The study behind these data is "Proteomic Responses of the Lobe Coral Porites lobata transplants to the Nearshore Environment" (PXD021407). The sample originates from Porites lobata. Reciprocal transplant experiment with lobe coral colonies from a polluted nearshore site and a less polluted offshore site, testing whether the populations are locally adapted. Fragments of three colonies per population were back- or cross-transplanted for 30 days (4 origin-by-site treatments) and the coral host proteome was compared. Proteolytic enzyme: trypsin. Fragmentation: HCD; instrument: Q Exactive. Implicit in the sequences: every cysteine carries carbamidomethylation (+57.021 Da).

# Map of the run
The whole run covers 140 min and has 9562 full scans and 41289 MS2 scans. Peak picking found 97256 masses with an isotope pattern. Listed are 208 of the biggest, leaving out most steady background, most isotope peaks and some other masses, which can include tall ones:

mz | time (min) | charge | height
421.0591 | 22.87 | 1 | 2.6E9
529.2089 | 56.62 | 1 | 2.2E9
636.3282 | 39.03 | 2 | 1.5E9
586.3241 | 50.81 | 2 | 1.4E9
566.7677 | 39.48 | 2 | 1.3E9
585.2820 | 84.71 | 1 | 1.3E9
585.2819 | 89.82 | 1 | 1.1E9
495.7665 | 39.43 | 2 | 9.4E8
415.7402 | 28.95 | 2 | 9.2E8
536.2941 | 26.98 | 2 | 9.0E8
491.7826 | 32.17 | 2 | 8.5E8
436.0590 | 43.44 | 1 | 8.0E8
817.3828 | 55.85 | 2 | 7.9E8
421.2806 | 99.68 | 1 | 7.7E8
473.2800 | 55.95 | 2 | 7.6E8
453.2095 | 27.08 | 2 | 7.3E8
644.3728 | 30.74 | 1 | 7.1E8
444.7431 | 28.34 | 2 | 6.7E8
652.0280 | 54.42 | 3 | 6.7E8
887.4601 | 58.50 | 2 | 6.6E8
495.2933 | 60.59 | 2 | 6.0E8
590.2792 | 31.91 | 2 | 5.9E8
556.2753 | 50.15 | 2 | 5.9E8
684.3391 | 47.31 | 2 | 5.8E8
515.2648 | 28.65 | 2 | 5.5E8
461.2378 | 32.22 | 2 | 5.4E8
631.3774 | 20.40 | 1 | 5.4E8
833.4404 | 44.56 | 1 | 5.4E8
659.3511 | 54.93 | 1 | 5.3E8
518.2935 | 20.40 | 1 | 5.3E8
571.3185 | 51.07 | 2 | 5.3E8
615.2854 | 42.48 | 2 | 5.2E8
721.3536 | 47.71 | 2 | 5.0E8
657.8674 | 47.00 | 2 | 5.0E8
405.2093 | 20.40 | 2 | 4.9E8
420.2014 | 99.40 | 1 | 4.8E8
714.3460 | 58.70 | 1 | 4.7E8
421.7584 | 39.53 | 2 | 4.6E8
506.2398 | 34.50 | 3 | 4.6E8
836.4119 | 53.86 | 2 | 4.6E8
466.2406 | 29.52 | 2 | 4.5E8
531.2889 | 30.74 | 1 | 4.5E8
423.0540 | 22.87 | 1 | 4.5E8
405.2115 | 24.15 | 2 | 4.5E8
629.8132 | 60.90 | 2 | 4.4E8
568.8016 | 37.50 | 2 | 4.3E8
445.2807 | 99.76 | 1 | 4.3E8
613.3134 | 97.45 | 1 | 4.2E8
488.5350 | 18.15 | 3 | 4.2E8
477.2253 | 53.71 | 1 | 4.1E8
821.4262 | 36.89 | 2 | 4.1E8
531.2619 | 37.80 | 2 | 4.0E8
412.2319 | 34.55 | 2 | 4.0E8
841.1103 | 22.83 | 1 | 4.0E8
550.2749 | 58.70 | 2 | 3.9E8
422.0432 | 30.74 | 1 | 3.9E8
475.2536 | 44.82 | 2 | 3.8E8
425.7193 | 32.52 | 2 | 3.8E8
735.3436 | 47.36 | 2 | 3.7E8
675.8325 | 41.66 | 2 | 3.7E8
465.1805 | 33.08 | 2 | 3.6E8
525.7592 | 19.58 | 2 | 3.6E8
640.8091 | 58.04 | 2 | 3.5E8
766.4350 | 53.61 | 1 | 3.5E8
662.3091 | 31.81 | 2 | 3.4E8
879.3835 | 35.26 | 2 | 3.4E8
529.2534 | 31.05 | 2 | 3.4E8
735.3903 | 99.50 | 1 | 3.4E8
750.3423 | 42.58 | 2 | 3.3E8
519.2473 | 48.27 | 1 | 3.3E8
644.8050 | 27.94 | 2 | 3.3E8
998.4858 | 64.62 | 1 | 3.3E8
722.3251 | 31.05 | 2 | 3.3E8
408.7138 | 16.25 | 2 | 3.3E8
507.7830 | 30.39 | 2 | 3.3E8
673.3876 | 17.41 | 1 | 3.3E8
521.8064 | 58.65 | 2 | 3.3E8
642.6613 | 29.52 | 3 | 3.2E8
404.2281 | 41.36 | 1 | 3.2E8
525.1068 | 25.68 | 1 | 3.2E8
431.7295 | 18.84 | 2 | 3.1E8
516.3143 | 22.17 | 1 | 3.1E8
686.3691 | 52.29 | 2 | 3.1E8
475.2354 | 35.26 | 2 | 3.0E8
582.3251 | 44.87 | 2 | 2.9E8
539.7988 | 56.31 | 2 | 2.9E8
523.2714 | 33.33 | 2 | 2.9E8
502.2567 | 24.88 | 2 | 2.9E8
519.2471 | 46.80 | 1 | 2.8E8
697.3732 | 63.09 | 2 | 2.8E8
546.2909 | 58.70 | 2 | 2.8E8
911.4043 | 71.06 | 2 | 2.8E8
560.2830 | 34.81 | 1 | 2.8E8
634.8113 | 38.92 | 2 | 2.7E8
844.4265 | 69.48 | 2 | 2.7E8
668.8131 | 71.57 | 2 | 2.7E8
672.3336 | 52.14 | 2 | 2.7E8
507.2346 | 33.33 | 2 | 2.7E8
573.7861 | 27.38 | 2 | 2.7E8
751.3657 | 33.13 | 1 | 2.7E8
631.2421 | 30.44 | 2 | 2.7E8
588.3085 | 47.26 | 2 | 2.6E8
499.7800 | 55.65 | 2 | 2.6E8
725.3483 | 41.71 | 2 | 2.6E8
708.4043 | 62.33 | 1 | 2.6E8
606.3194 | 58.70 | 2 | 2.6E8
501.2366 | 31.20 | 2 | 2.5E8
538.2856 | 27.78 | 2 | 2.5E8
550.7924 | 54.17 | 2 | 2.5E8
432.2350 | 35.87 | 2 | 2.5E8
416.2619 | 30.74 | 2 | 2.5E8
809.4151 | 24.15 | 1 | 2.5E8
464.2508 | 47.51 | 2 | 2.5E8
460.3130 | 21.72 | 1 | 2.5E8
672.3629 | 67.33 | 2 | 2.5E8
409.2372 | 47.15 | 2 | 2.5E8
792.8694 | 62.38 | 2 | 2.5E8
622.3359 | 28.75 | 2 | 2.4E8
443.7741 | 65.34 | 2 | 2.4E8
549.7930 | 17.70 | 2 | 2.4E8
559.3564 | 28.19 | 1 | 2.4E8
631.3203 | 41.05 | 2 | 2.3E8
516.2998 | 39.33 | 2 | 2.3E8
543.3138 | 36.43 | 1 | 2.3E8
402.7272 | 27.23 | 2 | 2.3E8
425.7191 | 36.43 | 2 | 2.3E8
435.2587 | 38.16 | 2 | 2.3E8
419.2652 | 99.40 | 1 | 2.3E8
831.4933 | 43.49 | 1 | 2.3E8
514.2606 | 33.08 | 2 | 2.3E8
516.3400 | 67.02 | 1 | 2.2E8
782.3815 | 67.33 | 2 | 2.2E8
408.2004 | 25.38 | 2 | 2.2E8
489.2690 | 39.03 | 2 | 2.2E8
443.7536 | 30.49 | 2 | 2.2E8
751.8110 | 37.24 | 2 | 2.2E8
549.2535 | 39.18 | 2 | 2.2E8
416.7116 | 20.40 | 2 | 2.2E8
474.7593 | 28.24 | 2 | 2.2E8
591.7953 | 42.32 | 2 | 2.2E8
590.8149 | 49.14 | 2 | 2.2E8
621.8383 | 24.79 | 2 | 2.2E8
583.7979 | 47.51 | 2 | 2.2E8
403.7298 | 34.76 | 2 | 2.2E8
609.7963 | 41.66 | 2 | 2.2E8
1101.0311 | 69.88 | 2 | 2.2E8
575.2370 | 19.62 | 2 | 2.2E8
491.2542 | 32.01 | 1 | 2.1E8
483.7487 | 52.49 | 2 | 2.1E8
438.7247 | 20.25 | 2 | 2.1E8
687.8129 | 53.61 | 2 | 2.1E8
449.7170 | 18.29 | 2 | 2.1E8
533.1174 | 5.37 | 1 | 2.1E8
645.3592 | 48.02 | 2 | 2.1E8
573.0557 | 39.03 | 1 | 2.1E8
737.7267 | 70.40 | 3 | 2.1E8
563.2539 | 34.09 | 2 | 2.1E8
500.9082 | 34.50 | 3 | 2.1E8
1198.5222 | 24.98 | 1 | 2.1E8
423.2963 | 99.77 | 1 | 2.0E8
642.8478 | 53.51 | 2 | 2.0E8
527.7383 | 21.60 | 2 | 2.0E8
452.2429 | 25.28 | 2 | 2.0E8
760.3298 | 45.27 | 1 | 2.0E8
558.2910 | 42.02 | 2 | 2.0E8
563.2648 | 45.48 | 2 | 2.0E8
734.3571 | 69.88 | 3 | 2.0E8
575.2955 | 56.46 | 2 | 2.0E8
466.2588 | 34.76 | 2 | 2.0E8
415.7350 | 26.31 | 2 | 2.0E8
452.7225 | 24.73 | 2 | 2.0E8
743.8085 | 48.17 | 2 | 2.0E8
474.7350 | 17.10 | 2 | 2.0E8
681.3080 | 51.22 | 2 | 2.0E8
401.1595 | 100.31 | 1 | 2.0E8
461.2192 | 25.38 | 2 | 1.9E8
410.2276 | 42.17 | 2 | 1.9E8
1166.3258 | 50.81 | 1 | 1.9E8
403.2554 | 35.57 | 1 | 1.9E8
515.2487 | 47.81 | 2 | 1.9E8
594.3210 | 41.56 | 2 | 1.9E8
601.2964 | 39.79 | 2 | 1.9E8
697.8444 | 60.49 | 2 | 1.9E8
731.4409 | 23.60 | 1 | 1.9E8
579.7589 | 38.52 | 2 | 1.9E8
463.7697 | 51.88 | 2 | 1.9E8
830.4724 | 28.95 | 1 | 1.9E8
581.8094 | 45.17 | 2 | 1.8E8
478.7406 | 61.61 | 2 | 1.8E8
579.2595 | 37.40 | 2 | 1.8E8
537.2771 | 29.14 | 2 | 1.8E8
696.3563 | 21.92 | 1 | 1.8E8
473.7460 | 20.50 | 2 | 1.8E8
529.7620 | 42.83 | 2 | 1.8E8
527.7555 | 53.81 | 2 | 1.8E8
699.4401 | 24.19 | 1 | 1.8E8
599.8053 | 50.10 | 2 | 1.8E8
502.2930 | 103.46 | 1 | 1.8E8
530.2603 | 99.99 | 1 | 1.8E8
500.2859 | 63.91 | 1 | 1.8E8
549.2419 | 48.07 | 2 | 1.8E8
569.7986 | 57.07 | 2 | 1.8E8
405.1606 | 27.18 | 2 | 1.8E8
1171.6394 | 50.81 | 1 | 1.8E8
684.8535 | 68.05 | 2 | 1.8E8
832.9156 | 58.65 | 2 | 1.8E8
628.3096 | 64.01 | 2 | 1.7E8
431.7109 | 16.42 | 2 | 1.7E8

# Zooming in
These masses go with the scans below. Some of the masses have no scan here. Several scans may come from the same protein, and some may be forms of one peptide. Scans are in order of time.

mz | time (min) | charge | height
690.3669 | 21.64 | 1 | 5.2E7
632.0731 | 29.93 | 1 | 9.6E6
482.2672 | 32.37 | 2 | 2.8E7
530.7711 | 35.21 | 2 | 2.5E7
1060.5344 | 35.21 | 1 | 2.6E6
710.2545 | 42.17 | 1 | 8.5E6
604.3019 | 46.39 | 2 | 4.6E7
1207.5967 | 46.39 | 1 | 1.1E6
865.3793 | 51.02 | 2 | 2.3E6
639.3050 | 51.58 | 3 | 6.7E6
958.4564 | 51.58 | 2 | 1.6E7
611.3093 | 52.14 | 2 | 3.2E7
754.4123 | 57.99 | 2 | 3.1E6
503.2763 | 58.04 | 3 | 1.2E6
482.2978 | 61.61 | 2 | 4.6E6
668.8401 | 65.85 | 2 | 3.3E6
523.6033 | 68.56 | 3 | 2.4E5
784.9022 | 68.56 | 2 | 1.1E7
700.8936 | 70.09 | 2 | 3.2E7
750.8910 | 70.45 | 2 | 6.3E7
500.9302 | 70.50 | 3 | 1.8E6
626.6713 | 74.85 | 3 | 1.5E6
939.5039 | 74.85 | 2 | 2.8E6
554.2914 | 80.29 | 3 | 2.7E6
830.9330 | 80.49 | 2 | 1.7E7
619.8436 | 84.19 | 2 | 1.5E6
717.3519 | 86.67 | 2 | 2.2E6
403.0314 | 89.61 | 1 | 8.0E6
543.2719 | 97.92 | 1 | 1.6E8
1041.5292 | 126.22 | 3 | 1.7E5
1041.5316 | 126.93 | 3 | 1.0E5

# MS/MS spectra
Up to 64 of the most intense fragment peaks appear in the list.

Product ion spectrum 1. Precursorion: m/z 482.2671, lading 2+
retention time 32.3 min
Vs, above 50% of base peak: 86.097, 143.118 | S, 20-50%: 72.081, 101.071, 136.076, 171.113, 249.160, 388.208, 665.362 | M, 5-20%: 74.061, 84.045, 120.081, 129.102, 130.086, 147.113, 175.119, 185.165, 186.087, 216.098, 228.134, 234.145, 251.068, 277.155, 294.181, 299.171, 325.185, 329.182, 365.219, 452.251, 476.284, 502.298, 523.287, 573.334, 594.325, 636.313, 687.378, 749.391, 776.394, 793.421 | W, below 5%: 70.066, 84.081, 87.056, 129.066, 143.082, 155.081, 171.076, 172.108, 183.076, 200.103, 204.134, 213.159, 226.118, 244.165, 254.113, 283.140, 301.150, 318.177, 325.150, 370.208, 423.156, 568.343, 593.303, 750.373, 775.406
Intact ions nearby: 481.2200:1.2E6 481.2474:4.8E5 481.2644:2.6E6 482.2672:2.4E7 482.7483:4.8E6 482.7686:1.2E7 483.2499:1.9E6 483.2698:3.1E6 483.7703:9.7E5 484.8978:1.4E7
Proposed sequence: AVQAAASAFK (99%)
Fragment assignments:
72.081,imm V
84.045,imm Q-NH3
84.081,imm K-NH3
101.071,imm Q
120.081,imm F
129.102,y1-H2O
130.086,y1-NH3
143.082,AA internal
143.118,a2
147.113,y1
171.113,b2
172.108,QA-CO internal
200.103,QA internal
228.134,VQ internal
277.155,y2-NH3
294.181,y2
299.171,b3
301.150,AAAS internal
365.219,y3
370.208,b4
388.208,y8-H2O^2
452.251,y4
523.287,y5
594.325,y6
665.362,y7
775.406,y8-H2O
776.394,y8-NH3
793.421,y8

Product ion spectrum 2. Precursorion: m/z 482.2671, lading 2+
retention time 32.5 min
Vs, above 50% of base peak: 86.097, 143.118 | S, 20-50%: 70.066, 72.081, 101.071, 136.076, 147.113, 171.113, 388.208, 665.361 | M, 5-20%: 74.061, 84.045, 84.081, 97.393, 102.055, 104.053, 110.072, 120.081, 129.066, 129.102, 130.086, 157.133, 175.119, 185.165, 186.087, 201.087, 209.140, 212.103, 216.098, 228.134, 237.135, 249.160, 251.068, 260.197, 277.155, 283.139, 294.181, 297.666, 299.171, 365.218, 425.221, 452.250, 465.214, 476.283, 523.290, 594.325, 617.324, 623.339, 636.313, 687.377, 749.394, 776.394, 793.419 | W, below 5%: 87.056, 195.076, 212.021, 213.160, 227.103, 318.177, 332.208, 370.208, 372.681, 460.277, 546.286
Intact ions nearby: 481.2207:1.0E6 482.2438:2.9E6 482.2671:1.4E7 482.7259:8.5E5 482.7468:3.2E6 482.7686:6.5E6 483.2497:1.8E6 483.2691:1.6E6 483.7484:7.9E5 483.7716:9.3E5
Same precursor as scan 1 and at about the same time. The peaks in common include that scan's y1, y2, y3, y4, y5, y6, y7 and y8.
Proposed sequence: AVQAAASAFK (99%)
Fragment assignments:
72.081,imm V
84.045,imm Q-NH3
84.081,imm K-NH3
101.071,imm Q
120.081,imm F
129.102,y1-H2O
130.086,y1-NH3
143.118,a2
147.113,y1
171.113,b2
228.134,VQ internal
277.155,y2-NH3
294.181,y2
297.666,y6^2
299.171,b3
365.218,y3
370.208,b4
388.208,y8-H2O^2
452.250,y4
523.290,y5
594.325,y6
665.361,y7
776.394,y8-NH3
793.419,y8

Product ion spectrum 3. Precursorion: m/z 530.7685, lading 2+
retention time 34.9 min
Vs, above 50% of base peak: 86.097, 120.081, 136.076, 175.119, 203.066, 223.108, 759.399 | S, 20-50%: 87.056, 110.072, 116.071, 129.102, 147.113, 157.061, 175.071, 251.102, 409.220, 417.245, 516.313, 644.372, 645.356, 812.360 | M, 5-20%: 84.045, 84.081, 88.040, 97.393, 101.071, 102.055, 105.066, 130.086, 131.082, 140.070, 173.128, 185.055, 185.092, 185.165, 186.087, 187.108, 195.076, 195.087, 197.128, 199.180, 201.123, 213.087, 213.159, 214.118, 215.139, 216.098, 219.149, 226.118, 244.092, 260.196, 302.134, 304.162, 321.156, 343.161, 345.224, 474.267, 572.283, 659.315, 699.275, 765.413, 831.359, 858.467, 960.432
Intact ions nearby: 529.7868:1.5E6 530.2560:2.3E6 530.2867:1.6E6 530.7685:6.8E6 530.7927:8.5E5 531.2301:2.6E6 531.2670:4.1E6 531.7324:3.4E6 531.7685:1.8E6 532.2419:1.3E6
Proposed sequence: SDVNEVIER (99%)
Fragment assignments:
84.045,imm E-H2O
86.097,imm L/I
87.056,imm N
88.040,imm D
102.055,imm E
175.071,a2
175.119,y1
185.055,b2-H2O
203.066,b2
302.134,b3
304.162,y2
343.161,VNE internal
417.245,y3
516.313,y4
645.356,y5
759.399,y6
858.467,y7

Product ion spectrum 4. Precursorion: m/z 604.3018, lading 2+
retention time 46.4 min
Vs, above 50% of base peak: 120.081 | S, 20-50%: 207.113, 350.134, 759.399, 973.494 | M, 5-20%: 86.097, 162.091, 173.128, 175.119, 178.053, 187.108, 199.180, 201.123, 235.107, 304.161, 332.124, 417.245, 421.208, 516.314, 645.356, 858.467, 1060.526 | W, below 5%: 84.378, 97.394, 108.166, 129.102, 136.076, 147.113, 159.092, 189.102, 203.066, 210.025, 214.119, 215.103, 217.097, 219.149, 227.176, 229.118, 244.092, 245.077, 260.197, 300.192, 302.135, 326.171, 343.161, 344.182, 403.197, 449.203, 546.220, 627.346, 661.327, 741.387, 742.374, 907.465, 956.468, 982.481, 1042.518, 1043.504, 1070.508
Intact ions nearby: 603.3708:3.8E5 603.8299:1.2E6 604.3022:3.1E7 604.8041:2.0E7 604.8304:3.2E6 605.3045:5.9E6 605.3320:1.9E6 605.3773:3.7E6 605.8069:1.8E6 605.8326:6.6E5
Compared with scan 3, the neutral mass is about 147.07 Da heavier. Shared peaks include that scan's y1, y2, y3, y4, y5, y6 and y7. Shifted by that mass: scan 3's b2 to 350.134 (b3 here), b3 to 449.203 (b4 here).
Proposed sequence: FSDVNEVIER (99%)
Fragment assignments:
86.097,imm L/I
120.081,imm F
175.119,y1
187.108,DV-CO internal
201.123,EV-CO internal
203.066,SD internal
207.113,a2
214.119,VN internal
215.103,DV internal
217.097,b2-H2O
229.118,EV internal
235.107,b2
244.092,NE internal
302.135,SDV internal
304.161,y2
332.124,b3-H2O
343.161,VNE internal
350.134,b3
417.245,y3
421.208,a4
449.203,b4
516.314,y4
546.220,b5-NH3
627.346,y5-H2O
645.356,y5
741.387,y6-H2O
742.374,y6-NH3
759.399,y6
858.467,y7
956.468,y8-NH3
973.494,y8
1042.518,y9-H2O
1043.504,y9-NH3
1060.526,y9

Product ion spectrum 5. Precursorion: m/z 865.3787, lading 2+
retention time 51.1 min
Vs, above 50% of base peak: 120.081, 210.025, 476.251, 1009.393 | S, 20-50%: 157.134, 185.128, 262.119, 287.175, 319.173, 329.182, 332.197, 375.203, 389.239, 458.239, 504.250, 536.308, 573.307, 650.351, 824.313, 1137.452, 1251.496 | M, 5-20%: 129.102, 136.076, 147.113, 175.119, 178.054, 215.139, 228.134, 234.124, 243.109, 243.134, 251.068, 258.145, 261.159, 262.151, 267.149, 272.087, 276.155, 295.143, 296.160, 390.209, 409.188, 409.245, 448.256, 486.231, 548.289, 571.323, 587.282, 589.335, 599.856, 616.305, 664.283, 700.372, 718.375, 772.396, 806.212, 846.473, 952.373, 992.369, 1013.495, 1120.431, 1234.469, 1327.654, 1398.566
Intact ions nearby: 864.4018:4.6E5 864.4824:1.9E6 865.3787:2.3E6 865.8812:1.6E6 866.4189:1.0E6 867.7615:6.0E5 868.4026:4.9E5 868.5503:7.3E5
Proposed sequence: ALFFNQGQCCNAGSR (99%)
Fragment assignments:
120.081,imm F
157.134,a2
175.119,y1
185.128,b2
234.124,FN-CO internal
243.109,NQ internal
261.159,LF internal
262.119,FN internal
262.151,y2
267.149,FF-CO internal
295.143,FF internal
319.173,y3
332.197,b3
390.209,y4
409.188,FFN internal
504.250,y5
664.283,y6
824.313,y7
952.373,y8
992.369,y9-NH3
1009.393,y9
1120.431,y10-NH3
1137.452,y10
1234.469,y11-NH3
1251.496,y11
1398.566,y12

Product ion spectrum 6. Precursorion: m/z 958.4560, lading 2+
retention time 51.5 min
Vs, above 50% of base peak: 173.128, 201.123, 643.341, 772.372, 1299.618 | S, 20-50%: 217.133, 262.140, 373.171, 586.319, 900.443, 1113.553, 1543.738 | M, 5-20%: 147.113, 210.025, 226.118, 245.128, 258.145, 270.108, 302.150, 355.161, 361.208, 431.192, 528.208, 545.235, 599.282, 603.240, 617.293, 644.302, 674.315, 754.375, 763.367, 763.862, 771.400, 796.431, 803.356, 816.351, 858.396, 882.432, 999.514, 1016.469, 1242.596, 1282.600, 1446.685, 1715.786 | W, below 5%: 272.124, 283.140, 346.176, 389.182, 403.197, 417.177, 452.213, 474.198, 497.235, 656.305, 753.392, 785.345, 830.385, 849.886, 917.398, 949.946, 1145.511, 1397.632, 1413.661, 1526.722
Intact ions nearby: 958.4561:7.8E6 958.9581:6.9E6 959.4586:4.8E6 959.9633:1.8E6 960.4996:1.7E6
Proposed sequence: TVGDPFGENVEQGPQVDK (99%)
Fragment assignments:
147.113,y1
173.128,a2
201.123,b2
217.133,PF-CO internal
226.118,PQ internal
245.128,PF internal
258.145,b3
262.140,y2
270.108,GDP internal
272.124,VGD internal
283.140,QGP internal
302.150,PFG internal
355.161,b4-H2O
361.208,y3
373.171,b4
417.177,GDPF internal
431.192,PFGE internal
452.213,b5-H2O
545.235,PFGEN internal
586.319,y5
599.282,b6-H2O
617.293,b6
643.341,y6
644.302,PFGENV internal
656.305,b7-H2O
674.315,b7
753.392,y7-H2O
754.375,y7-NH3
763.367,y14-H2O^2
763.862,y14-NH3^2
771.400,y7
772.372,y14^2
785.345,b8-H2O
803.356,b8
849.886,y16-NH3^2
858.396,y16^2
882.432,y8-H2O
900.443,y8
917.398,b9
949.946,parent-NH3^2
999.514,y9
1016.469,b10
1113.553,y10
1145.511,b11
1242.596,y11
1282.600,y12-NH3
1299.618,y12
1446.685,y13
1526.722,y14-NH3
1543.738,y14
1715.786,y16

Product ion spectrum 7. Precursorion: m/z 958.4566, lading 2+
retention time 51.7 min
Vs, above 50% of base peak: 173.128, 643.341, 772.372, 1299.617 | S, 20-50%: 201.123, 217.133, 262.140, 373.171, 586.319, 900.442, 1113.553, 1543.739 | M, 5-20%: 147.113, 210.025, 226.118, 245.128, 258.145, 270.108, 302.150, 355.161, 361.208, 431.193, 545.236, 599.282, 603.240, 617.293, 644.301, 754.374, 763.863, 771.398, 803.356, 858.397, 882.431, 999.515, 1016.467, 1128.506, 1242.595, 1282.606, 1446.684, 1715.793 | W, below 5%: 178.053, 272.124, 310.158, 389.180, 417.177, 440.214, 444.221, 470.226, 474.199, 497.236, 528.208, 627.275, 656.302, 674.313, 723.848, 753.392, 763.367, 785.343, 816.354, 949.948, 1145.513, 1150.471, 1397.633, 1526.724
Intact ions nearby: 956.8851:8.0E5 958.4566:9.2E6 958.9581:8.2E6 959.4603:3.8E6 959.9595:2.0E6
Same precursor as scan 6 and at about the same time. The peaks in common include scan 6's y10, y11, y12, y13, y14, y14^2, y16 and y16^2.
Proposed sequence: TVGDPFGENVEQGPQVDK (99%)
Fragment assignments:
147.113,y1
173.128,a2
201.123,b2
217.133,PF-CO internal
226.118,PQ internal
245.128,PF internal
258.145,b3
262.140,y2
270.108,GDP internal
272.124,VGD internal
302.150,PFG internal
355.161,b4-H2O
361.208,y3
373.171,b4
417.177,GDPF internal
431.193,PFGE internal
440.214,PQVD internal
470.226,b5
545.236,PFGEN internal
586.319,y5
599.282,b6-H2O
617.293,b6
643.341,y6
644.301,PFGENV internal
656.302,b7-H2O
674.313,b7
723.848,y13^2
753.392,y7-H2O
754.374,y7-NH3
763.367,y14-H2O^2
763.863,y14-NH3^2
771.398,y7
772.372,y14^2
785.343,b8-H2O
803.356,b8
858.397,y16^2
882.431,y8-H2O
900.442,y8
949.948,parent-NH3^2
999.515,y9
1016.467,b10
1113.553,y10
1145.513,b11
1242.595,y11
1299.617,y12
1446.684,y13
1526.724,y14-NH3
1543.739,y14
1715.793,y16

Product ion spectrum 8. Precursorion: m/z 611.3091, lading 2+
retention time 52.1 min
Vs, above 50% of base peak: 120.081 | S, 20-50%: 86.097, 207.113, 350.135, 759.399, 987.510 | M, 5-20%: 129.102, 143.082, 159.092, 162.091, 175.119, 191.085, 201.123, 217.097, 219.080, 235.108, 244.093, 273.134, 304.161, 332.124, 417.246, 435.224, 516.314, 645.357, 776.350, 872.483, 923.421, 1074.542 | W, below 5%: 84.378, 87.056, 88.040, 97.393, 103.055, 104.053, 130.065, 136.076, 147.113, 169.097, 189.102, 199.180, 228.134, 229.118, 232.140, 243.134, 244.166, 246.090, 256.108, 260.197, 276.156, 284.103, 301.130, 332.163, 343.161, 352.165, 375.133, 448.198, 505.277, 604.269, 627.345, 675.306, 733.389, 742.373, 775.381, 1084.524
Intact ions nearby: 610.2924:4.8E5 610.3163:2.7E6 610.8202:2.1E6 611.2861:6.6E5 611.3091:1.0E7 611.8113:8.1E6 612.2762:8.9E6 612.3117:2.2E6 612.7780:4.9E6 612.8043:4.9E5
Proposed sequence: no reliable match

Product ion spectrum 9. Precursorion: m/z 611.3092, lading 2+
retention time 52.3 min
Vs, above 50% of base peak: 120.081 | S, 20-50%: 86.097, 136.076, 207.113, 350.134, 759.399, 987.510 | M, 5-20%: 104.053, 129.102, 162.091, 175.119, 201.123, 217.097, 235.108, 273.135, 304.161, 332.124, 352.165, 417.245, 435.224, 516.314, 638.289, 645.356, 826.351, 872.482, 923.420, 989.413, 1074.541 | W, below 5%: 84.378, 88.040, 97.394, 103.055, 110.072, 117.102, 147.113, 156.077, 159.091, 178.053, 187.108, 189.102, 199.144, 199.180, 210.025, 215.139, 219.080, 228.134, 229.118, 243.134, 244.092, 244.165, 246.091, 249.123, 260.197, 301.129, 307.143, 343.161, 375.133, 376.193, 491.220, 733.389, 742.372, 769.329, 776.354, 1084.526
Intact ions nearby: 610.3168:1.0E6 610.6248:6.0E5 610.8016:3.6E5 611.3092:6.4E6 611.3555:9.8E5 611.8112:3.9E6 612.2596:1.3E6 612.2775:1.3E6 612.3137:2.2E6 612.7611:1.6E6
Proposed sequence: no confident match

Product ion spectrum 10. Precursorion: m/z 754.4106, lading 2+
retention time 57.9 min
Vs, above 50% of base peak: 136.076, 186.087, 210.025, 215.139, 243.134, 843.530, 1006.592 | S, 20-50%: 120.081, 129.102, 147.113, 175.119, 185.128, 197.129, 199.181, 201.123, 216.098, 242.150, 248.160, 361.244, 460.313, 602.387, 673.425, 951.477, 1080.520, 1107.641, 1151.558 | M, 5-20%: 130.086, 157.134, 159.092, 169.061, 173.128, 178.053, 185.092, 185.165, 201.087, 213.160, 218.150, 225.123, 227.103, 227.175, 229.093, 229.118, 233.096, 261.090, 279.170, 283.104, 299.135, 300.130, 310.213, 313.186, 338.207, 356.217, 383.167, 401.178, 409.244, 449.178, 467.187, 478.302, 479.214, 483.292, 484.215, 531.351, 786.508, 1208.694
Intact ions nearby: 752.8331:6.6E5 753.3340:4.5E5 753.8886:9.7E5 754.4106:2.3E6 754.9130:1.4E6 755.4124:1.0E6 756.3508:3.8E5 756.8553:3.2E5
Proposed sequence: ANNTTYGLAAAVITK (99%)
Fragment assignments:
129.102,y1-H2O
130.086,y1-NH3
136.076,imm Y
147.113,y1
157.134,LA-CO internal
169.061,b2-NH3
185.128,LA internal
185.165,VI-CO internal
186.087,b2
197.129,IT-H2O internal
213.160,VI internal
215.139,IT internal
216.098,NT internal
229.093,NN internal
242.150,GLA internal
248.160,y2
283.104,b3-NH3
300.130,b3
313.186,GLAA internal
361.244,y3
383.167,b4-H2O
401.178,b4
460.313,y4
484.215,b5-H2O
531.351,y5
602.387,y6
673.425,y7
786.508,y8
843.530,y9
1006.592,y10
1107.641,y11
1208.694,y12

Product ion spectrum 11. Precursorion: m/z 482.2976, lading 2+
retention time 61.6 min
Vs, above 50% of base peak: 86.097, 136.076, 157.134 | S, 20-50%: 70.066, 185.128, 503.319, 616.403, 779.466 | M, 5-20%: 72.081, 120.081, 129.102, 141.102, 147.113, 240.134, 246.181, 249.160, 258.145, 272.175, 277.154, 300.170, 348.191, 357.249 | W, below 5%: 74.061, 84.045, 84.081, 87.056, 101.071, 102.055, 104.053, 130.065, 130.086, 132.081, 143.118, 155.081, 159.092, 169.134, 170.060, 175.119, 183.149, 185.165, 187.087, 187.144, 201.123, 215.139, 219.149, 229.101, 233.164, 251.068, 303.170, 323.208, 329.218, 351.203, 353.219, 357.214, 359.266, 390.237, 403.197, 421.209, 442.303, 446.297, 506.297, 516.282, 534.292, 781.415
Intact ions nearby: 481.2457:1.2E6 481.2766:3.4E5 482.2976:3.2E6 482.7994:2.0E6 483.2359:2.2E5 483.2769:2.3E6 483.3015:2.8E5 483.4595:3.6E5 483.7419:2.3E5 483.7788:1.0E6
Proposed sequence: ALYLGSLVK (99%)
Fragment assignments:
72.081,imm V
84.081,imm K-NH3
86.097,imm L/I
129.102,y1-H2O
130.086,y1-NH3
136.076,imm Y
147.113,y1
157.134,a2
185.128,b2
201.123,SL internal
215.139,y4-NH3^2
240.134,LGS-H2O internal
246.181,y2
249.160,LY-CO internal
258.145,LGS internal
277.154,LY internal
348.191,b3
357.214,GSLV internal
359.266,y3
390.237,y7^2
421.209,YLGS internal
446.297,y4
503.319,y5
616.403,y6
779.466,y7

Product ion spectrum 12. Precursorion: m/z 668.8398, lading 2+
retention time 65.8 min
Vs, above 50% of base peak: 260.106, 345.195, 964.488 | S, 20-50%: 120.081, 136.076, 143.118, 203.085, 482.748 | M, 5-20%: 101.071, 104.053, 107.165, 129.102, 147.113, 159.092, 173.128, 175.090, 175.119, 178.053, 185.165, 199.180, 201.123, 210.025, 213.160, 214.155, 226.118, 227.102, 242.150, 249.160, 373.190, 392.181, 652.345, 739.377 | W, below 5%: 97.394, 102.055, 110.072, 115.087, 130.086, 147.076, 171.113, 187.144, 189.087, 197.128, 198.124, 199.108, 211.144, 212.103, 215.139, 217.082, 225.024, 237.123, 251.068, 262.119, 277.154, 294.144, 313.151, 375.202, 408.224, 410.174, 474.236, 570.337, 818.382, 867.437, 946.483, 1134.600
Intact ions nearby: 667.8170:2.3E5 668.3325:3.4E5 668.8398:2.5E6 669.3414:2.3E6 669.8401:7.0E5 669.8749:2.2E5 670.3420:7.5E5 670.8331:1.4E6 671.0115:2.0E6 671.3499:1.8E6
Proposed sequence: MAGIPQSPFGGFK (99%)
Fragment assignments:
101.071,imm Q
104.053,imm M
120.081,imm F
129.102,y1-H2O
130.086,y1-NH3
143.118,GI-CO internal
147.113,y1
171.113,GI internal
175.090,a2
198.124,PQ-CO internal
203.085,b2
211.144,IP internal
226.118,PQ internal
242.150,AGI internal
260.106,b3
262.119,FGG internal
277.154,y2-NH3
313.151,PQS internal
345.195,a4
373.190,b4
408.224,y4
474.236,y9-NH3^2
482.748,y9^2
652.345,y6
739.377,y7
867.437,y8
946.483,y9-H2O
964.488,y9
1134.600,y11

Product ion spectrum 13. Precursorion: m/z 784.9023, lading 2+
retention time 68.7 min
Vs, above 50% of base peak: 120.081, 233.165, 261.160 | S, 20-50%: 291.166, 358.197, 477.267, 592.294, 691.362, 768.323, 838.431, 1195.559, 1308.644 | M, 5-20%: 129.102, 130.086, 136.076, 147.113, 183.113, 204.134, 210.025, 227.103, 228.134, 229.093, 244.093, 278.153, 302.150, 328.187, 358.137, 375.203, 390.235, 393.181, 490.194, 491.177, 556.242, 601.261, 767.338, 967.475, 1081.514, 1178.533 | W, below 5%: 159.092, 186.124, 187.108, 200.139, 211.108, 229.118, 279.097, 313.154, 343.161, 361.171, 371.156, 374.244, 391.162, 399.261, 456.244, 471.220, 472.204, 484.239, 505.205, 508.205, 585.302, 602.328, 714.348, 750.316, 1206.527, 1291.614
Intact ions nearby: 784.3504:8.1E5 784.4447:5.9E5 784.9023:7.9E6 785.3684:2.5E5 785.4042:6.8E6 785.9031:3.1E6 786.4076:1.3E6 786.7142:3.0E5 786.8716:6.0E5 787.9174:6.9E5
Proposed sequence: LFINNEFVDSVSGK (99%)
Fragment assignments:
120.081,imm F
129.102,y1-H2O
130.086,y1-NH3
147.113,y1
186.124,y2-H2O
187.108,y2-NH3
200.139,IN-CO internal
204.134,y2
228.134,IN internal
229.093,NN internal
233.165,a2
244.093,NE internal
261.160,b2
291.166,y3
358.137,NNE internal
374.244,b3
375.203,FIN internal
390.235,y4
391.162,NEF internal
471.220,INNE internal
477.267,y5
484.239,y9^2
505.205,NNEF internal
585.302,b5-NH3
592.294,y6
602.328,b5
691.362,y7
714.348,b6-NH3
838.431,y8
967.475,y9
1081.514,y10
1178.533,y11-NH3
1195.559,y11
1291.614,y12-NH3
1308.644,y12

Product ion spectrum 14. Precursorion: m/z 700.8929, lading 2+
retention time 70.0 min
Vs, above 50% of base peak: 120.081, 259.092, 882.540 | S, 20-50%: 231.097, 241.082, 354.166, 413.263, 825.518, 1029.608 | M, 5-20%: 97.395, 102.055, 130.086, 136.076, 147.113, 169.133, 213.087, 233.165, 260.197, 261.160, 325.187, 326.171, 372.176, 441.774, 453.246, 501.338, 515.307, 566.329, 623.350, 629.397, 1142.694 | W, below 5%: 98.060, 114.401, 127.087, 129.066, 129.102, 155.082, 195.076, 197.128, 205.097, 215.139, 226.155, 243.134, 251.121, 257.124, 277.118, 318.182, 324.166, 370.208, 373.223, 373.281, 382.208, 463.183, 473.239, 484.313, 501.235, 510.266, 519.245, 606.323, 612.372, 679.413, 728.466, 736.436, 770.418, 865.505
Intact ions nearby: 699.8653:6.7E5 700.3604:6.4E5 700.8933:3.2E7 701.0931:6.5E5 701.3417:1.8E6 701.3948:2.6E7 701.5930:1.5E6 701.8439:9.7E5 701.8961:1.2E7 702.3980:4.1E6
Proposed sequence: EEIFGPVQQIIK (99%)
Fragment assignments:
102.055,a1
120.081,imm F
127.087,GP-CO internal
129.102,y1-H2O
130.086,y1-NH3
147.113,y1
155.082,GP internal
169.133,PV-CO internal
197.128,PV internal
205.097,FG internal
215.139,EI-CO internal
231.097,a2
233.165,IF-CO internal
241.082,b2-H2O
243.134,EI internal
257.124,QQ internal
259.092,b2
260.197,y2
261.160,IF internal
318.182,IFG internal
325.187,PVQ internal
354.166,b3-H2O
370.208,QQI internal
372.176,b3
373.281,y3
382.208,GPVQ internal
413.263,y7^2
441.774,y8^2
453.246,PVQQ internal
484.313,y4-NH3
501.235,b4-H2O
501.338,y4
515.307,y9^2
519.245,b4
566.329,PVQQI internal
612.372,y5-NH3
629.397,y5
679.413,PVQQII internal
728.466,y6
825.518,y7
882.540,y8
1029.608,y9
1142.694,y10

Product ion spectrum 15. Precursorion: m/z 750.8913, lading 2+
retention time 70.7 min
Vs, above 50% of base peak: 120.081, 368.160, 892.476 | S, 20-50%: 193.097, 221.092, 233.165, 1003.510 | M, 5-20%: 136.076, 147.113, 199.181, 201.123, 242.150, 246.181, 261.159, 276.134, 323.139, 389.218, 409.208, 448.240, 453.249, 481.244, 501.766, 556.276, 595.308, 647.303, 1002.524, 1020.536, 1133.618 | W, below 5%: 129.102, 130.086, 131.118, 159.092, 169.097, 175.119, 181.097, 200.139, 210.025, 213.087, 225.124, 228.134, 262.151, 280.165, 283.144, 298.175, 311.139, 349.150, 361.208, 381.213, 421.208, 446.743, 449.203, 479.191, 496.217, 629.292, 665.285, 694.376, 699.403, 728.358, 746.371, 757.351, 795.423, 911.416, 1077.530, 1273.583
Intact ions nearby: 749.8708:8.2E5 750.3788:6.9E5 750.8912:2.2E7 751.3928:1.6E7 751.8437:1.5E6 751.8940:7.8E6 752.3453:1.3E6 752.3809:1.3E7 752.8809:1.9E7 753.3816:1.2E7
Proposed sequence: GYFIQPTVFSDVK (99%)
Fragment assignments:
120.081,imm F
129.102,y1-H2O
130.086,y1-NH3
136.076,imm Y
147.113,y1
193.097,a2
201.123,TV internal
221.092,b2
233.165,FI-CO internal
242.150,IQ internal
246.181,y2
261.159,FI internal
280.165,PTV-H2O internal
283.144,YF-CO internal
298.175,PTV internal
311.139,YF internal
361.208,y3
368.160,b3
389.218,FIQ internal
446.743,y8^2
448.240,y4
449.203,VFSD internal
453.249,a4
481.244,b4
501.766,y9-H2O^2
595.308,y5
647.303,PTVFSD internal
694.376,y6
795.423,y7
892.476,y8
1002.524,y9-H2O
1003.510,y9-NH3
1020.536,y9
1133.618,y10

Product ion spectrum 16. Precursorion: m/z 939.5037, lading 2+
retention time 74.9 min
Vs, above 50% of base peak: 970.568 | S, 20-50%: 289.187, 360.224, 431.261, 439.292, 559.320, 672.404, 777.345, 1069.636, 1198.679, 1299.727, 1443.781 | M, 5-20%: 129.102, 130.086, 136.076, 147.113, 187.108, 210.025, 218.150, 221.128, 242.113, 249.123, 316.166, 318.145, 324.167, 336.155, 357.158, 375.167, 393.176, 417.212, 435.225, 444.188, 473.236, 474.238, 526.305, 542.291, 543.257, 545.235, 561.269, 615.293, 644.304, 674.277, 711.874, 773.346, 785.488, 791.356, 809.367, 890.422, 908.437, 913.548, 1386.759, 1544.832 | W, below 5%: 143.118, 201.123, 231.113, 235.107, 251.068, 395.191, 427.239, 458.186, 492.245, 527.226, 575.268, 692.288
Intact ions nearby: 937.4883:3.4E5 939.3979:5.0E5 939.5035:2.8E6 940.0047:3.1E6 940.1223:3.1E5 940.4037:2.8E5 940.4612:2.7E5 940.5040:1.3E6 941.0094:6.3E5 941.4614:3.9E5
Proposed sequence: VSFTGSTEVGQIIQAAAAK (99%)
Fragment assignments:
129.102,y1-H2O
130.086,y1-NH3
147.113,y1
187.108,b2
201.123,y2-NH3
218.150,y2
221.128,FT-CO internal
231.113,FT-H2O internal
235.107,SF internal
249.123,FT internal
289.187,y3
316.166,b3-H2O
318.145,SFT-H2O internal
336.155,SFT internal
360.224,y4
393.176,SFTG internal
417.212,b4-H2O
431.261,y5
435.225,b4
474.238,b5-H2O
492.245,b5
542.291,y6-NH3
559.320,y6
561.269,b6-H2O
672.404,y7
785.488,y8
791.356,b8-H2O
809.367,b8
890.422,b9-H2O
908.437,b9
913.548,y9
970.568,y10
1069.636,y11
1198.679,y12
1299.727,y13
1386.759,y14
1443.781,y15
1544.832,y16

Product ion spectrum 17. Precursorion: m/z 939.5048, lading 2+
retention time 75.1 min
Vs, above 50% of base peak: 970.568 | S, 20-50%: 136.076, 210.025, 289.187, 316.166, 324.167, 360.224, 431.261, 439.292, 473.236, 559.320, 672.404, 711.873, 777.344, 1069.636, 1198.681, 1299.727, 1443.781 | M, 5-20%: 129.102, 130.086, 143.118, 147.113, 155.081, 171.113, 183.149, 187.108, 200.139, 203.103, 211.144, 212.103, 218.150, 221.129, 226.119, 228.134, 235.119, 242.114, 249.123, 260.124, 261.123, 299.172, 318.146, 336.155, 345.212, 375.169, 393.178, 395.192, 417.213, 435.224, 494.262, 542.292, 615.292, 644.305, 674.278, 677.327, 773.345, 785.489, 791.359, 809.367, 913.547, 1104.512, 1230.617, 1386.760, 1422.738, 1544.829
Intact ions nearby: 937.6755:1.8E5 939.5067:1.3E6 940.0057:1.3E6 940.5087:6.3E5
Same precursor as scan 16 and at about the same time. Shared peaks include scan 16's y9, y10, y11, y12, y13, y14, y15 and y16.
Proposed sequence: VSFTGSTEVGQIIQAAAAK (99%)
Fragment assignments:
129.102,y1-H2O
130.086,y1-NH3
147.113,y1
187.108,b2
200.139,y2-H2O
218.150,y2
221.129,FT-CO internal
249.123,FT internal
289.187,y3
299.172,GQI internal
316.166,b3-H2O
318.146,SFT-H2O internal
336.155,SFT internal
360.224,y4
393.178,SFTG internal
417.213,b4-H2O
431.261,y5
435.224,b4
542.292,y6-NH3
559.320,y6
672.404,y7
785.489,y8
791.359,b8-H2O
809.367,b8
913.547,y9
970.568,y10
1069.636,y11
1198.681,y12
1299.727,y13
1386.760,y14
1443.781,y15
1544.829,y16

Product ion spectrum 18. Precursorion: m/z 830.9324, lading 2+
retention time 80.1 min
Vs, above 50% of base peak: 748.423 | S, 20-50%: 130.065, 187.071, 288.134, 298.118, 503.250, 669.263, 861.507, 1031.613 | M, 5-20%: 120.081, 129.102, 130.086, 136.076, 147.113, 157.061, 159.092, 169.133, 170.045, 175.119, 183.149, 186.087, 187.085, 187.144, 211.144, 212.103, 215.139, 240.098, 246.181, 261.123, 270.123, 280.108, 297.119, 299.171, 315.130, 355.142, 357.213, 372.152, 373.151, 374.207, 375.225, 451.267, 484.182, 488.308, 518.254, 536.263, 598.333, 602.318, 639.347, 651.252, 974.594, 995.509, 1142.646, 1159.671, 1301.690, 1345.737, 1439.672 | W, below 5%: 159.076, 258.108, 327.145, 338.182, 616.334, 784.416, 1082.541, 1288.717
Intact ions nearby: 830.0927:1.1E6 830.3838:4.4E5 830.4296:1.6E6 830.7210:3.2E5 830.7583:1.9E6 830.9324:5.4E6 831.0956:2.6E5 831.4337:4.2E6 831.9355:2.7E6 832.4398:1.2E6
Proposed sequence: EWGEQGLLPYLEVK (99%)
Fragment assignments:
129.102,y1-H2O
130.086,y1-NH3
136.076,imm Y
147.113,y1
159.076,GE-CO internal
159.092,imm W
183.149,LP-CO internal
186.087,QG internal
187.071,GE internal
211.144,LP internal
240.098,EQ-H2O internal
246.181,y2
258.108,EQ internal
261.123,PY internal
288.134,a2
297.119,GEQ-H2O internal
298.118,b2-H2O
299.171,QGL internal
315.130,GEQ internal
355.142,b3-H2O
357.213,y3-H2O
372.152,GEQG internal
373.151,b3
374.207,LPY internal
375.225,y3
484.182,b4-H2O
488.308,y4
503.250,PYLE internal
602.318,PYLEV internal
669.263,b6-H2O
748.423,y6
861.507,y7
974.594,y8
1031.613,y9
1142.646,y10-NH3
1159.671,y10
1288.717,y11
1345.737,y12

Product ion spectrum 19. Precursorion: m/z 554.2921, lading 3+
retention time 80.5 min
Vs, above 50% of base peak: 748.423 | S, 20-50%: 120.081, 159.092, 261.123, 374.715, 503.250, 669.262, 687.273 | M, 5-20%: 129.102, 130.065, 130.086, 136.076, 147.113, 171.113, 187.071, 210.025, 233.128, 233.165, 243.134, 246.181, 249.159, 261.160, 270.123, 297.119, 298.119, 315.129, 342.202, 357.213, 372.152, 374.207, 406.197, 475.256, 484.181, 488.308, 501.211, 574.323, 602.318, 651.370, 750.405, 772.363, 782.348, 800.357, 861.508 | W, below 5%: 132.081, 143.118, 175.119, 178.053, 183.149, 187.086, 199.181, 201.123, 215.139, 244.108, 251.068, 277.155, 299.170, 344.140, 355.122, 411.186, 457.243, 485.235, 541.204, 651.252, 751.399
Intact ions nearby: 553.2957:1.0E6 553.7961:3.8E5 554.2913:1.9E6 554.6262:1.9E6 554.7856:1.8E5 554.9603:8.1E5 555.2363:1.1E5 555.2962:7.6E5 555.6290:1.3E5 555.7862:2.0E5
The same neutral mass as scan 18, at another charge and at about the same time. Recurring here: that scan's y1, y2, y4, y6 and y7.
Proposed sequence: EWGEQGLLPYLEVK (99%)
Fragment assignments:
129.102,y1-H2O
130.086,y1-NH3
136.076,imm Y
143.118,GL-CO internal
147.113,y1
159.092,imm W
171.113,GL internal
187.071,GE internal
215.139,LE-CO internal
233.128,PY-CO internal
243.134,LE internal
244.108,WG internal
246.181,y2
249.159,YL-CO internal
261.123,PY internal
277.155,YL internal
297.119,GEQ-H2O internal
298.119,b2-H2O
299.170,QGL internal
315.129,GEQ internal
342.202,LEV internal
357.213,y3-H2O
372.152,GEQG internal
374.207,LPY internal
374.715,y6^2
406.197,YLE internal
484.181,b4-H2O
488.308,y4
501.211,WGEQ internal
503.250,PYLE internal
602.318,PYLEV internal
651.370,y5
669.262,b6-H2O
687.273,b6
748.423,y6
772.363,a7
782.348,b7-H2O
800.357,b7
861.508,y7

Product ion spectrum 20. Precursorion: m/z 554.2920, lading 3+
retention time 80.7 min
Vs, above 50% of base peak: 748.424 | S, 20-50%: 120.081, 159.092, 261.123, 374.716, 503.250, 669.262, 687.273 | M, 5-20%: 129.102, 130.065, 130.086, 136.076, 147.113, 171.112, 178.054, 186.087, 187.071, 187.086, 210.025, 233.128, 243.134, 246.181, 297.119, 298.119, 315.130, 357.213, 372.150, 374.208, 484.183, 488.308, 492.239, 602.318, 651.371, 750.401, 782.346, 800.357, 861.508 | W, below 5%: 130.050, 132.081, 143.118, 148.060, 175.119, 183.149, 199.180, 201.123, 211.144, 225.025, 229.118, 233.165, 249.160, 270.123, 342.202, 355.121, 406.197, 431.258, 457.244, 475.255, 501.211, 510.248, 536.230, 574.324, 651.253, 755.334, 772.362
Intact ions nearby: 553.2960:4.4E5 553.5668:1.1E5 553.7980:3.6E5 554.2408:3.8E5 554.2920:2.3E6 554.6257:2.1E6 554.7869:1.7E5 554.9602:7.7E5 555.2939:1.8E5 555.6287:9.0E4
The same precursor as scan 19 and at about the same time. Recurring here: scan 19's b7, y1, y2, y4, y5, y6, y6^2 and y7.
Proposed sequence: EWGEQGLLPYLEVK (99%)
Fragment assignments:
129.102,y1-H2O
130.086,y1-NH3
136.076,imm Y
143.118,GL-CO internal
147.113,y1
159.092,imm W
171.112,GL internal
183.149,LP-CO internal
186.087,QG internal
187.071,GE internal
201.123,EV-CO internal
211.144,LP internal
229.118,EV internal
233.128,PY-CO internal
243.134,LE internal
246.181,y2
261.123,PY internal
297.119,GEQ-H2O internal
298.119,b2-H2O
315.130,GEQ internal
342.202,LEV internal
357.213,y3-H2O
372.150,GEQG internal
374.208,LPY internal
374.716,y6^2
406.197,YLE internal
431.258,y7^2
484.183,b4-H2O
488.308,y4
501.211,WGEQ internal
503.250,PYLE internal
602.318,PYLEV internal
651.371,y5
669.262,b6-H2O
687.273,b6
748.424,y6
772.362,a7
782.346,b7-H2O
800.357,b7
861.508,y7

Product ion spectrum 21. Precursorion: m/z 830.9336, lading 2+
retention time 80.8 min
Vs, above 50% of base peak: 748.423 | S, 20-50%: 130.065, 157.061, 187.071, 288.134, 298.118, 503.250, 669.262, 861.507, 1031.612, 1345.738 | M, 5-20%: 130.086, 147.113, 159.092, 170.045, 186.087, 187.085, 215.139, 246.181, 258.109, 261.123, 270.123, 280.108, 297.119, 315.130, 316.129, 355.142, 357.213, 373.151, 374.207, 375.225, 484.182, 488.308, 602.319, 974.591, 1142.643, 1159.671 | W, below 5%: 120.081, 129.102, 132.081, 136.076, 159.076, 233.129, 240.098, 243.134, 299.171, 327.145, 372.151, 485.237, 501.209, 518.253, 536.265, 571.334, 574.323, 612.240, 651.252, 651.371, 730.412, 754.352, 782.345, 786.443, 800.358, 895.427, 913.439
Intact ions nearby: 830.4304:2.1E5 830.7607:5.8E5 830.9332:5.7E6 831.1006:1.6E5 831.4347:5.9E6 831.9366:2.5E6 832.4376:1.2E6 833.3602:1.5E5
Same neutral mass as scan 20, at another charge and at about the same time. Recurring here: scan 20's b7, y1, y2, y4, y5, y6 and y7.
Proposed sequence: EWGEQGLLPYLEVK (99%)
Fragment assignments:
129.102,y1-H2O
130.086,y1-NH3
136.076,imm Y
147.113,y1
159.076,GE-CO internal
159.092,imm W
186.087,QG internal
187.071,GE internal
215.139,LE-CO internal
233.129,PY-CO internal
240.098,EQ-H2O internal
243.134,LE internal
246.181,y2
258.109,EQ internal
261.123,PY internal
288.134,a2
297.119,GEQ-H2O internal
298.118,b2-H2O
299.171,QGL internal
315.130,GEQ internal
316.129,b2
355.142,b3-H2O
357.213,y3-H2O
372.151,GEQG internal
373.151,b3
374.207,LPY internal
375.225,y3
484.182,b4-H2O
488.308,y4
501.209,WGEQ internal
503.250,PYLE internal
571.334,y10-H2O^2
602.319,PYLEV internal
612.240,b5-H2O
651.371,y5
669.262,b6-H2O
730.412,y6-H2O
748.423,y6
782.345,b7-H2O
800.358,b7
861.507,y7
895.427,b8-H2O
913.439,b8
974.591,y8
1031.612,y9
1142.643,y10-NH3
1159.671,y10
1345.738,y12

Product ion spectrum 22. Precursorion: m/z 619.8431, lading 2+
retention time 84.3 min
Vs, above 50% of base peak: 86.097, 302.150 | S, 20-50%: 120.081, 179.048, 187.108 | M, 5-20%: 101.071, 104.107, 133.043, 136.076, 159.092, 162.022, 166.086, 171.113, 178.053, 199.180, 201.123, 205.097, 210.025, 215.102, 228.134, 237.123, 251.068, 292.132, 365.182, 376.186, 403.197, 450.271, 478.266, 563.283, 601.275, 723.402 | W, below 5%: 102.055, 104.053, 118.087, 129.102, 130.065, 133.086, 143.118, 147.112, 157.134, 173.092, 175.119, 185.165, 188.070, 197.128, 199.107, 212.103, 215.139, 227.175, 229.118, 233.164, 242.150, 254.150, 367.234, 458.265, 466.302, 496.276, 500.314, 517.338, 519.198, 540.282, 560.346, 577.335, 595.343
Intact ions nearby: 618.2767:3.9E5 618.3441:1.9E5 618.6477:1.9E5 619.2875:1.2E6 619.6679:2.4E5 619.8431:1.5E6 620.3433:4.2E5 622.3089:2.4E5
Proposed sequence: EPVGIVGAITPW (99%)
Fragment assignments:
86.097,imm L/I
102.055,a1
159.092,imm W
199.107,a2
205.097,y1
228.134,VGA internal
242.150,GAI internal
254.150,PVG internal
302.150,y2
365.182,b4-H2O
367.234,PVGI internal
403.197,y3
466.302,PVGIV internal
478.266,b5-H2O
496.276,b5
577.335,b6-H2O
595.343,b6
723.402,b8

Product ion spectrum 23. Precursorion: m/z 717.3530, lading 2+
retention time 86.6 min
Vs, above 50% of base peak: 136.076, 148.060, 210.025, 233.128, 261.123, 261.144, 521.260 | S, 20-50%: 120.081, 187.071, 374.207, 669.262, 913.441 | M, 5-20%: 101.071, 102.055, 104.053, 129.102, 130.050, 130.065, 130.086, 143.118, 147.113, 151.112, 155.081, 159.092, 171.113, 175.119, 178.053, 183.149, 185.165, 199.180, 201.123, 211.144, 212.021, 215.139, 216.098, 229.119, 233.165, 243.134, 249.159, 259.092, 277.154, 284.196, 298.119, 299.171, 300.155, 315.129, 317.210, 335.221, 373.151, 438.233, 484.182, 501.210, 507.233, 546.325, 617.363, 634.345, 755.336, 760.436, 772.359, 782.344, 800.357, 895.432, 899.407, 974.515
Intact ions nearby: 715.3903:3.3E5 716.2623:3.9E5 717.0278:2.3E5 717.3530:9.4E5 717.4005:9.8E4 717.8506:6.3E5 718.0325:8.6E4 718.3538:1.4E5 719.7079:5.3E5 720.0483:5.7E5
Relative to scan 18, the neutral mass is about 227.16 Da lighter. The peaks in common include scan 18's b3. Moved by the same mass: scan 18's y3 to 148.060 (y1 here), y4 to 261.144 (y2 here), y6 to 521.260 (y4 here), y7 to 634.345 (y5 here).
Proposed sequence: EWGEQGLLPYLE (90%)
Fragment assignments:
101.071,imm Q
102.055,a1
130.050,y1-H2O
136.076,imm Y
148.060,y1
159.092,imm W
243.134,y2-H2O
261.144,y2
284.196,GLL internal
298.119,b2-H2O
299.171,QGL internal
315.129,GEQ internal
373.151,b3
374.207,LPY internal
484.182,b4-H2O
501.210,WGEQ internal
521.260,y4
634.345,y5
669.262,b6-H2O
772.359,a7
782.344,b7-H2O
800.357,b7
895.432,b8-H2O
913.441,b8

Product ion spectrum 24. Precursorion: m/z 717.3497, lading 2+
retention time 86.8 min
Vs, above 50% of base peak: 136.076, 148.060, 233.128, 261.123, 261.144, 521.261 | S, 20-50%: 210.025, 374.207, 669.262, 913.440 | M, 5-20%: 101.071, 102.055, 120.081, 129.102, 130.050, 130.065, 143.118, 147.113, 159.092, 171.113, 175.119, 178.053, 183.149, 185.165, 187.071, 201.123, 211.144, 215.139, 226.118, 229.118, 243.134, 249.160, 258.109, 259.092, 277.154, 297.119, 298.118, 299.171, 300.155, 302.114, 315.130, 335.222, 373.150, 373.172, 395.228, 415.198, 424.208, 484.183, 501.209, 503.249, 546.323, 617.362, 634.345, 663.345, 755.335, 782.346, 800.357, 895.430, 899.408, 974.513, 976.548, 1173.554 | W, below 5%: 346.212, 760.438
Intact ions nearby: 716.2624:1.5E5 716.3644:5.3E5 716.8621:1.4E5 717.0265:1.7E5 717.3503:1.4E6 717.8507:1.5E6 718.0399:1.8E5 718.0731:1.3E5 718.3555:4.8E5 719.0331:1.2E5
The same precursor as scan 23 and at about the same time. The peaks in common include scan 23's b3, b7, b8, y1, y2, y4 and y5.
Proposed sequence: EWGEQGLLPYLE (99%)
Fragment assignments:
101.071,imm Q
102.055,a1
130.050,y1-H2O
136.076,imm Y
143.118,GL-CO internal
148.060,y1
159.092,imm W
171.113,GL internal
183.149,LP-CO internal
187.071,GE internal
211.144,LP internal
233.128,PY-CO internal
243.134,y2-H2O
249.160,YL-CO internal
258.109,EQ internal
261.123,PY internal
261.144,y2
277.154,YL internal
297.119,GEQ-H2O internal
298.118,b2-H2O
299.171,QGL internal
315.130,GEQ internal
373.150,b3
374.207,LPY internal
424.208,y3
484.183,b4-H2O
501.209,WGEQ internal
503.249,y4-H2O
521.261,y4
634.345,y5
669.262,b6-H2O
782.346,b7-H2O
800.357,b7
895.430,b8-H2O
913.440,b8
1173.554,b10

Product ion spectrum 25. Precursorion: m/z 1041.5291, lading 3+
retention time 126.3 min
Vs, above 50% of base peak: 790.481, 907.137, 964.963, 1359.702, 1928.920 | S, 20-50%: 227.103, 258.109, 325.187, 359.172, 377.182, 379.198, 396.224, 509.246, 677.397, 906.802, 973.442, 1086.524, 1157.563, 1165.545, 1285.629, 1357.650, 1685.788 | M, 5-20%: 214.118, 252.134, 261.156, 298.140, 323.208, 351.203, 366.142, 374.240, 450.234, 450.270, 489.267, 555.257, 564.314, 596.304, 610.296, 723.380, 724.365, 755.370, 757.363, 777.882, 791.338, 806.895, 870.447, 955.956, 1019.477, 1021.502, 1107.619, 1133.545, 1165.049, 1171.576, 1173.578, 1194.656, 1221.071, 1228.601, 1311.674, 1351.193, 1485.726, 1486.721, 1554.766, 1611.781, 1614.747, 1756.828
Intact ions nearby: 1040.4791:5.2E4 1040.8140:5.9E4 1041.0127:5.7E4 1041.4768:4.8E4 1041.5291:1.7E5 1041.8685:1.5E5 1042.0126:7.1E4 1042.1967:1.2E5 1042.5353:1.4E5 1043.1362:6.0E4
Proposed sequence: EAGFPPGVVNIIPGYGPTAGAAISEHMDINK (99%)
Fragment assignments:
252.134,PPG internal
258.109,b3
261.156,y2
351.203,PPGV internal
374.240,y3
450.270,PPGVV internal
489.267,y4
564.314,PPGVVN internal
755.370,b8
757.363,y6
777.882,y15^2
955.956,y19-H2O^2
964.963,y19^2
973.442,y8
1021.502,y20^2
1086.524,y9
1157.563,y10
1194.656,b12
1228.601,y11
1285.629,y12
1351.193,y27-NH3^2
1359.702,y27^2
1554.766,y15
1611.781,y16
1756.828,y17-H2O
1928.920,y19

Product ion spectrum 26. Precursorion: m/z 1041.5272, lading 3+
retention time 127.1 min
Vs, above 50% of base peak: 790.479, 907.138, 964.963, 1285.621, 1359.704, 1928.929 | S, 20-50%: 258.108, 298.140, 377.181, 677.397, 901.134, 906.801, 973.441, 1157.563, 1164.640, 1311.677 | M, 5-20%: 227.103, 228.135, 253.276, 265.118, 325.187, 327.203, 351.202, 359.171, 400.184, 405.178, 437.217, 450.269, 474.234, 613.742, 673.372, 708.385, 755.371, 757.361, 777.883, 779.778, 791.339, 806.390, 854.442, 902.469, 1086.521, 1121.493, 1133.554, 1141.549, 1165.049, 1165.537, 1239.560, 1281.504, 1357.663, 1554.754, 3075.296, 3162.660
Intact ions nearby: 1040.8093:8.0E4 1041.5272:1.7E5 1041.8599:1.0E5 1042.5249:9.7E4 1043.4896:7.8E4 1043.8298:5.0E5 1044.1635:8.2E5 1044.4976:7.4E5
The same precursor as scan 25. Shared peaks include scan 25's y9, y10, y12, y15, y15^2, y19, y19^2 and y27^2.
Proposed sequence: EAGFPPGVVNIIPGYGPTAGAAISEHMDINK (90%)
Fragment assignments:
258.108,b3
327.203,VNI internal
351.202,PPGV internal
377.181,a4
405.178,b4
450.269,PPGVV internal
755.371,b8
757.361,y6
777.883,y15^2
806.390,y16^2
854.442,b9
964.963,y19^2
973.441,y8
1086.521,y9
1157.563,y10
1285.621,y12
1359.704,y27^2
1554.754,y15
1928.929,y19

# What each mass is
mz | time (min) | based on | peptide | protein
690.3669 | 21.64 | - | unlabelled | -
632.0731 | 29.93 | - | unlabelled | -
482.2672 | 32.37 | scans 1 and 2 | AVQAAASAFK | Aldehyde dehydrogenase domain-containing protein (A0ABN8RKQ5)
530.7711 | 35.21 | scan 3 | SDVNEVIER | Aldehyde dehydrogenase domain-containing protein (A0ABN8RKQ5)
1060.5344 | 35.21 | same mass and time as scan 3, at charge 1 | SDVNEVIER | Aldehyde dehydrogenase domain-containing protein (A0ABN8RKQ5)
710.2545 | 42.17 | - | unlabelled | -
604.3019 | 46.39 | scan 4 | FSDVNEVIER | Aldehyde dehydrogenase domain-containing protein (A0ABN8RKQ5)
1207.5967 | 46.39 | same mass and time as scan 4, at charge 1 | FSDVNEVIER | Aldehyde dehydrogenase domain-containing protein (A0ABN8RKQ5)
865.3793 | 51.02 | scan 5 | ALFFNQGQCCNAGSR | Aldehyde dehydrogenase domain-containing protein (A0ABN8RKQ5)
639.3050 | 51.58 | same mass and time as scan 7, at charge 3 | TVGDPFGENVEQGPQVDK | Aldehyde dehydrogenase domain-containing protein (A0ABN8RKQ5)
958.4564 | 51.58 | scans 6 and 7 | TVGDPFGENVEQGPQVDK | Aldehyde dehydrogenase domain-containing protein (A0ABN8RKQ5)
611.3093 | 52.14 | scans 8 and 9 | unlabelled | -
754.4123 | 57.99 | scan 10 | ANNTTYGLAAAVITK | Aldehyde dehydrogenase domain-containing protein (A0ABN8RKQ5)
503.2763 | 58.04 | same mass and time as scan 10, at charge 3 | ANNTTYGLAAAVITK | Aldehyde dehydrogenase domain-containing protein (A0ABN8RKQ5)
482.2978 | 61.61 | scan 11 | ALYLGSLVK | Aldehyde dehydrogenase domain-containing protein (A0ABN8RKQ5)
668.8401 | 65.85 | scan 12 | MAGIPQSPFGGFK | Aldehyde dehydrogenase domain-containing protein (A0ABN8RKQ5)
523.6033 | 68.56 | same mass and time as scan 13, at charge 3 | LFINNEFVDSVSGK | Aldehyde dehydrogenase domain-containing protein (A0ABN8RKQ5)
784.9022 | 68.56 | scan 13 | LFINNEFVDSVSGK | Aldehyde dehydrogenase domain-containing protein (A0ABN8RKQ5)
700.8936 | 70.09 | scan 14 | EEIFGPVQQIIK | Aldehyde dehydrogenase domain-containing protein (A0ABN8RKQ5)
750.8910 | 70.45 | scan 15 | GYFIQPTVFSDVK | Aldehyde dehydrogenase domain-containing protein (A0ABN8RKQ5)
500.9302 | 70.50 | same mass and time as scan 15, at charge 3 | GYFIQPTVFSDVK | Aldehyde dehydrogenase domain-containing protein (A0ABN8RKQ5)
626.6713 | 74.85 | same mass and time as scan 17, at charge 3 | VSFTGSTEVGQIIQAAAAK | Aldehyde dehydrogenase domain-containing protein (A0ABN8RKQ5)
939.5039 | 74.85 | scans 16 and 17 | VSFTGSTEVGQIIQAAAAK | Aldehyde dehydrogenase domain-containing protein (A0ABN8RKQ5)
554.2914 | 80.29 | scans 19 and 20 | EWGEQGLLPYLEVK | Aldehyde dehydrogenase domain-containing protein (A0ABN8RKQ5)
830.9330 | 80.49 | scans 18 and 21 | EWGEQGLLPYLEVK | Aldehyde dehydrogenase domain-containing protein (A0ABN8RKQ5)
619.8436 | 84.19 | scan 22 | EPVGIVGAITPW | Aldehyde dehydrogenase domain-containing protein (A0ABN8RKQ5)
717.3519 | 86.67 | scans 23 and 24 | EWGEQGLLPYLE | Aldehyde dehydrogenase domain-containing protein (A0ABN8RKQ5)
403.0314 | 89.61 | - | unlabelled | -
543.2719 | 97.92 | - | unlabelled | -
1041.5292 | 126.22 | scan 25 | EAGFPPGVVNIIPGYGPTAGAAISEHMDINK | Aldehyde dehydrogenase domain-containing protein (A0ABN8RKQ5)
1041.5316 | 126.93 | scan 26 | EAGFPPGVVNIIPGYGPTAGAAISEHMDINK | Aldehyde dehydrogenase domain-containing protein (A0ABN8RKQ5)

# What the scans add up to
- Scans 1, 2, 3, 4, 5, 6, 7, 10, 11, 12, 13, 14, 15, 16, 17, 18, 19, 20, 21, 22, 23, 24, 25 and 26: 16 peptides of Aldehyde dehydrogenase domain-containing protein (PLOB_00020019, A0ABN8RKQ5). These scans cover residues 374-386, 394-415, 472-485, 535-548, 575-584, 669-680, 713-771, 805-819, 842-859, 932-946 and 969-981 of its 1005 residues.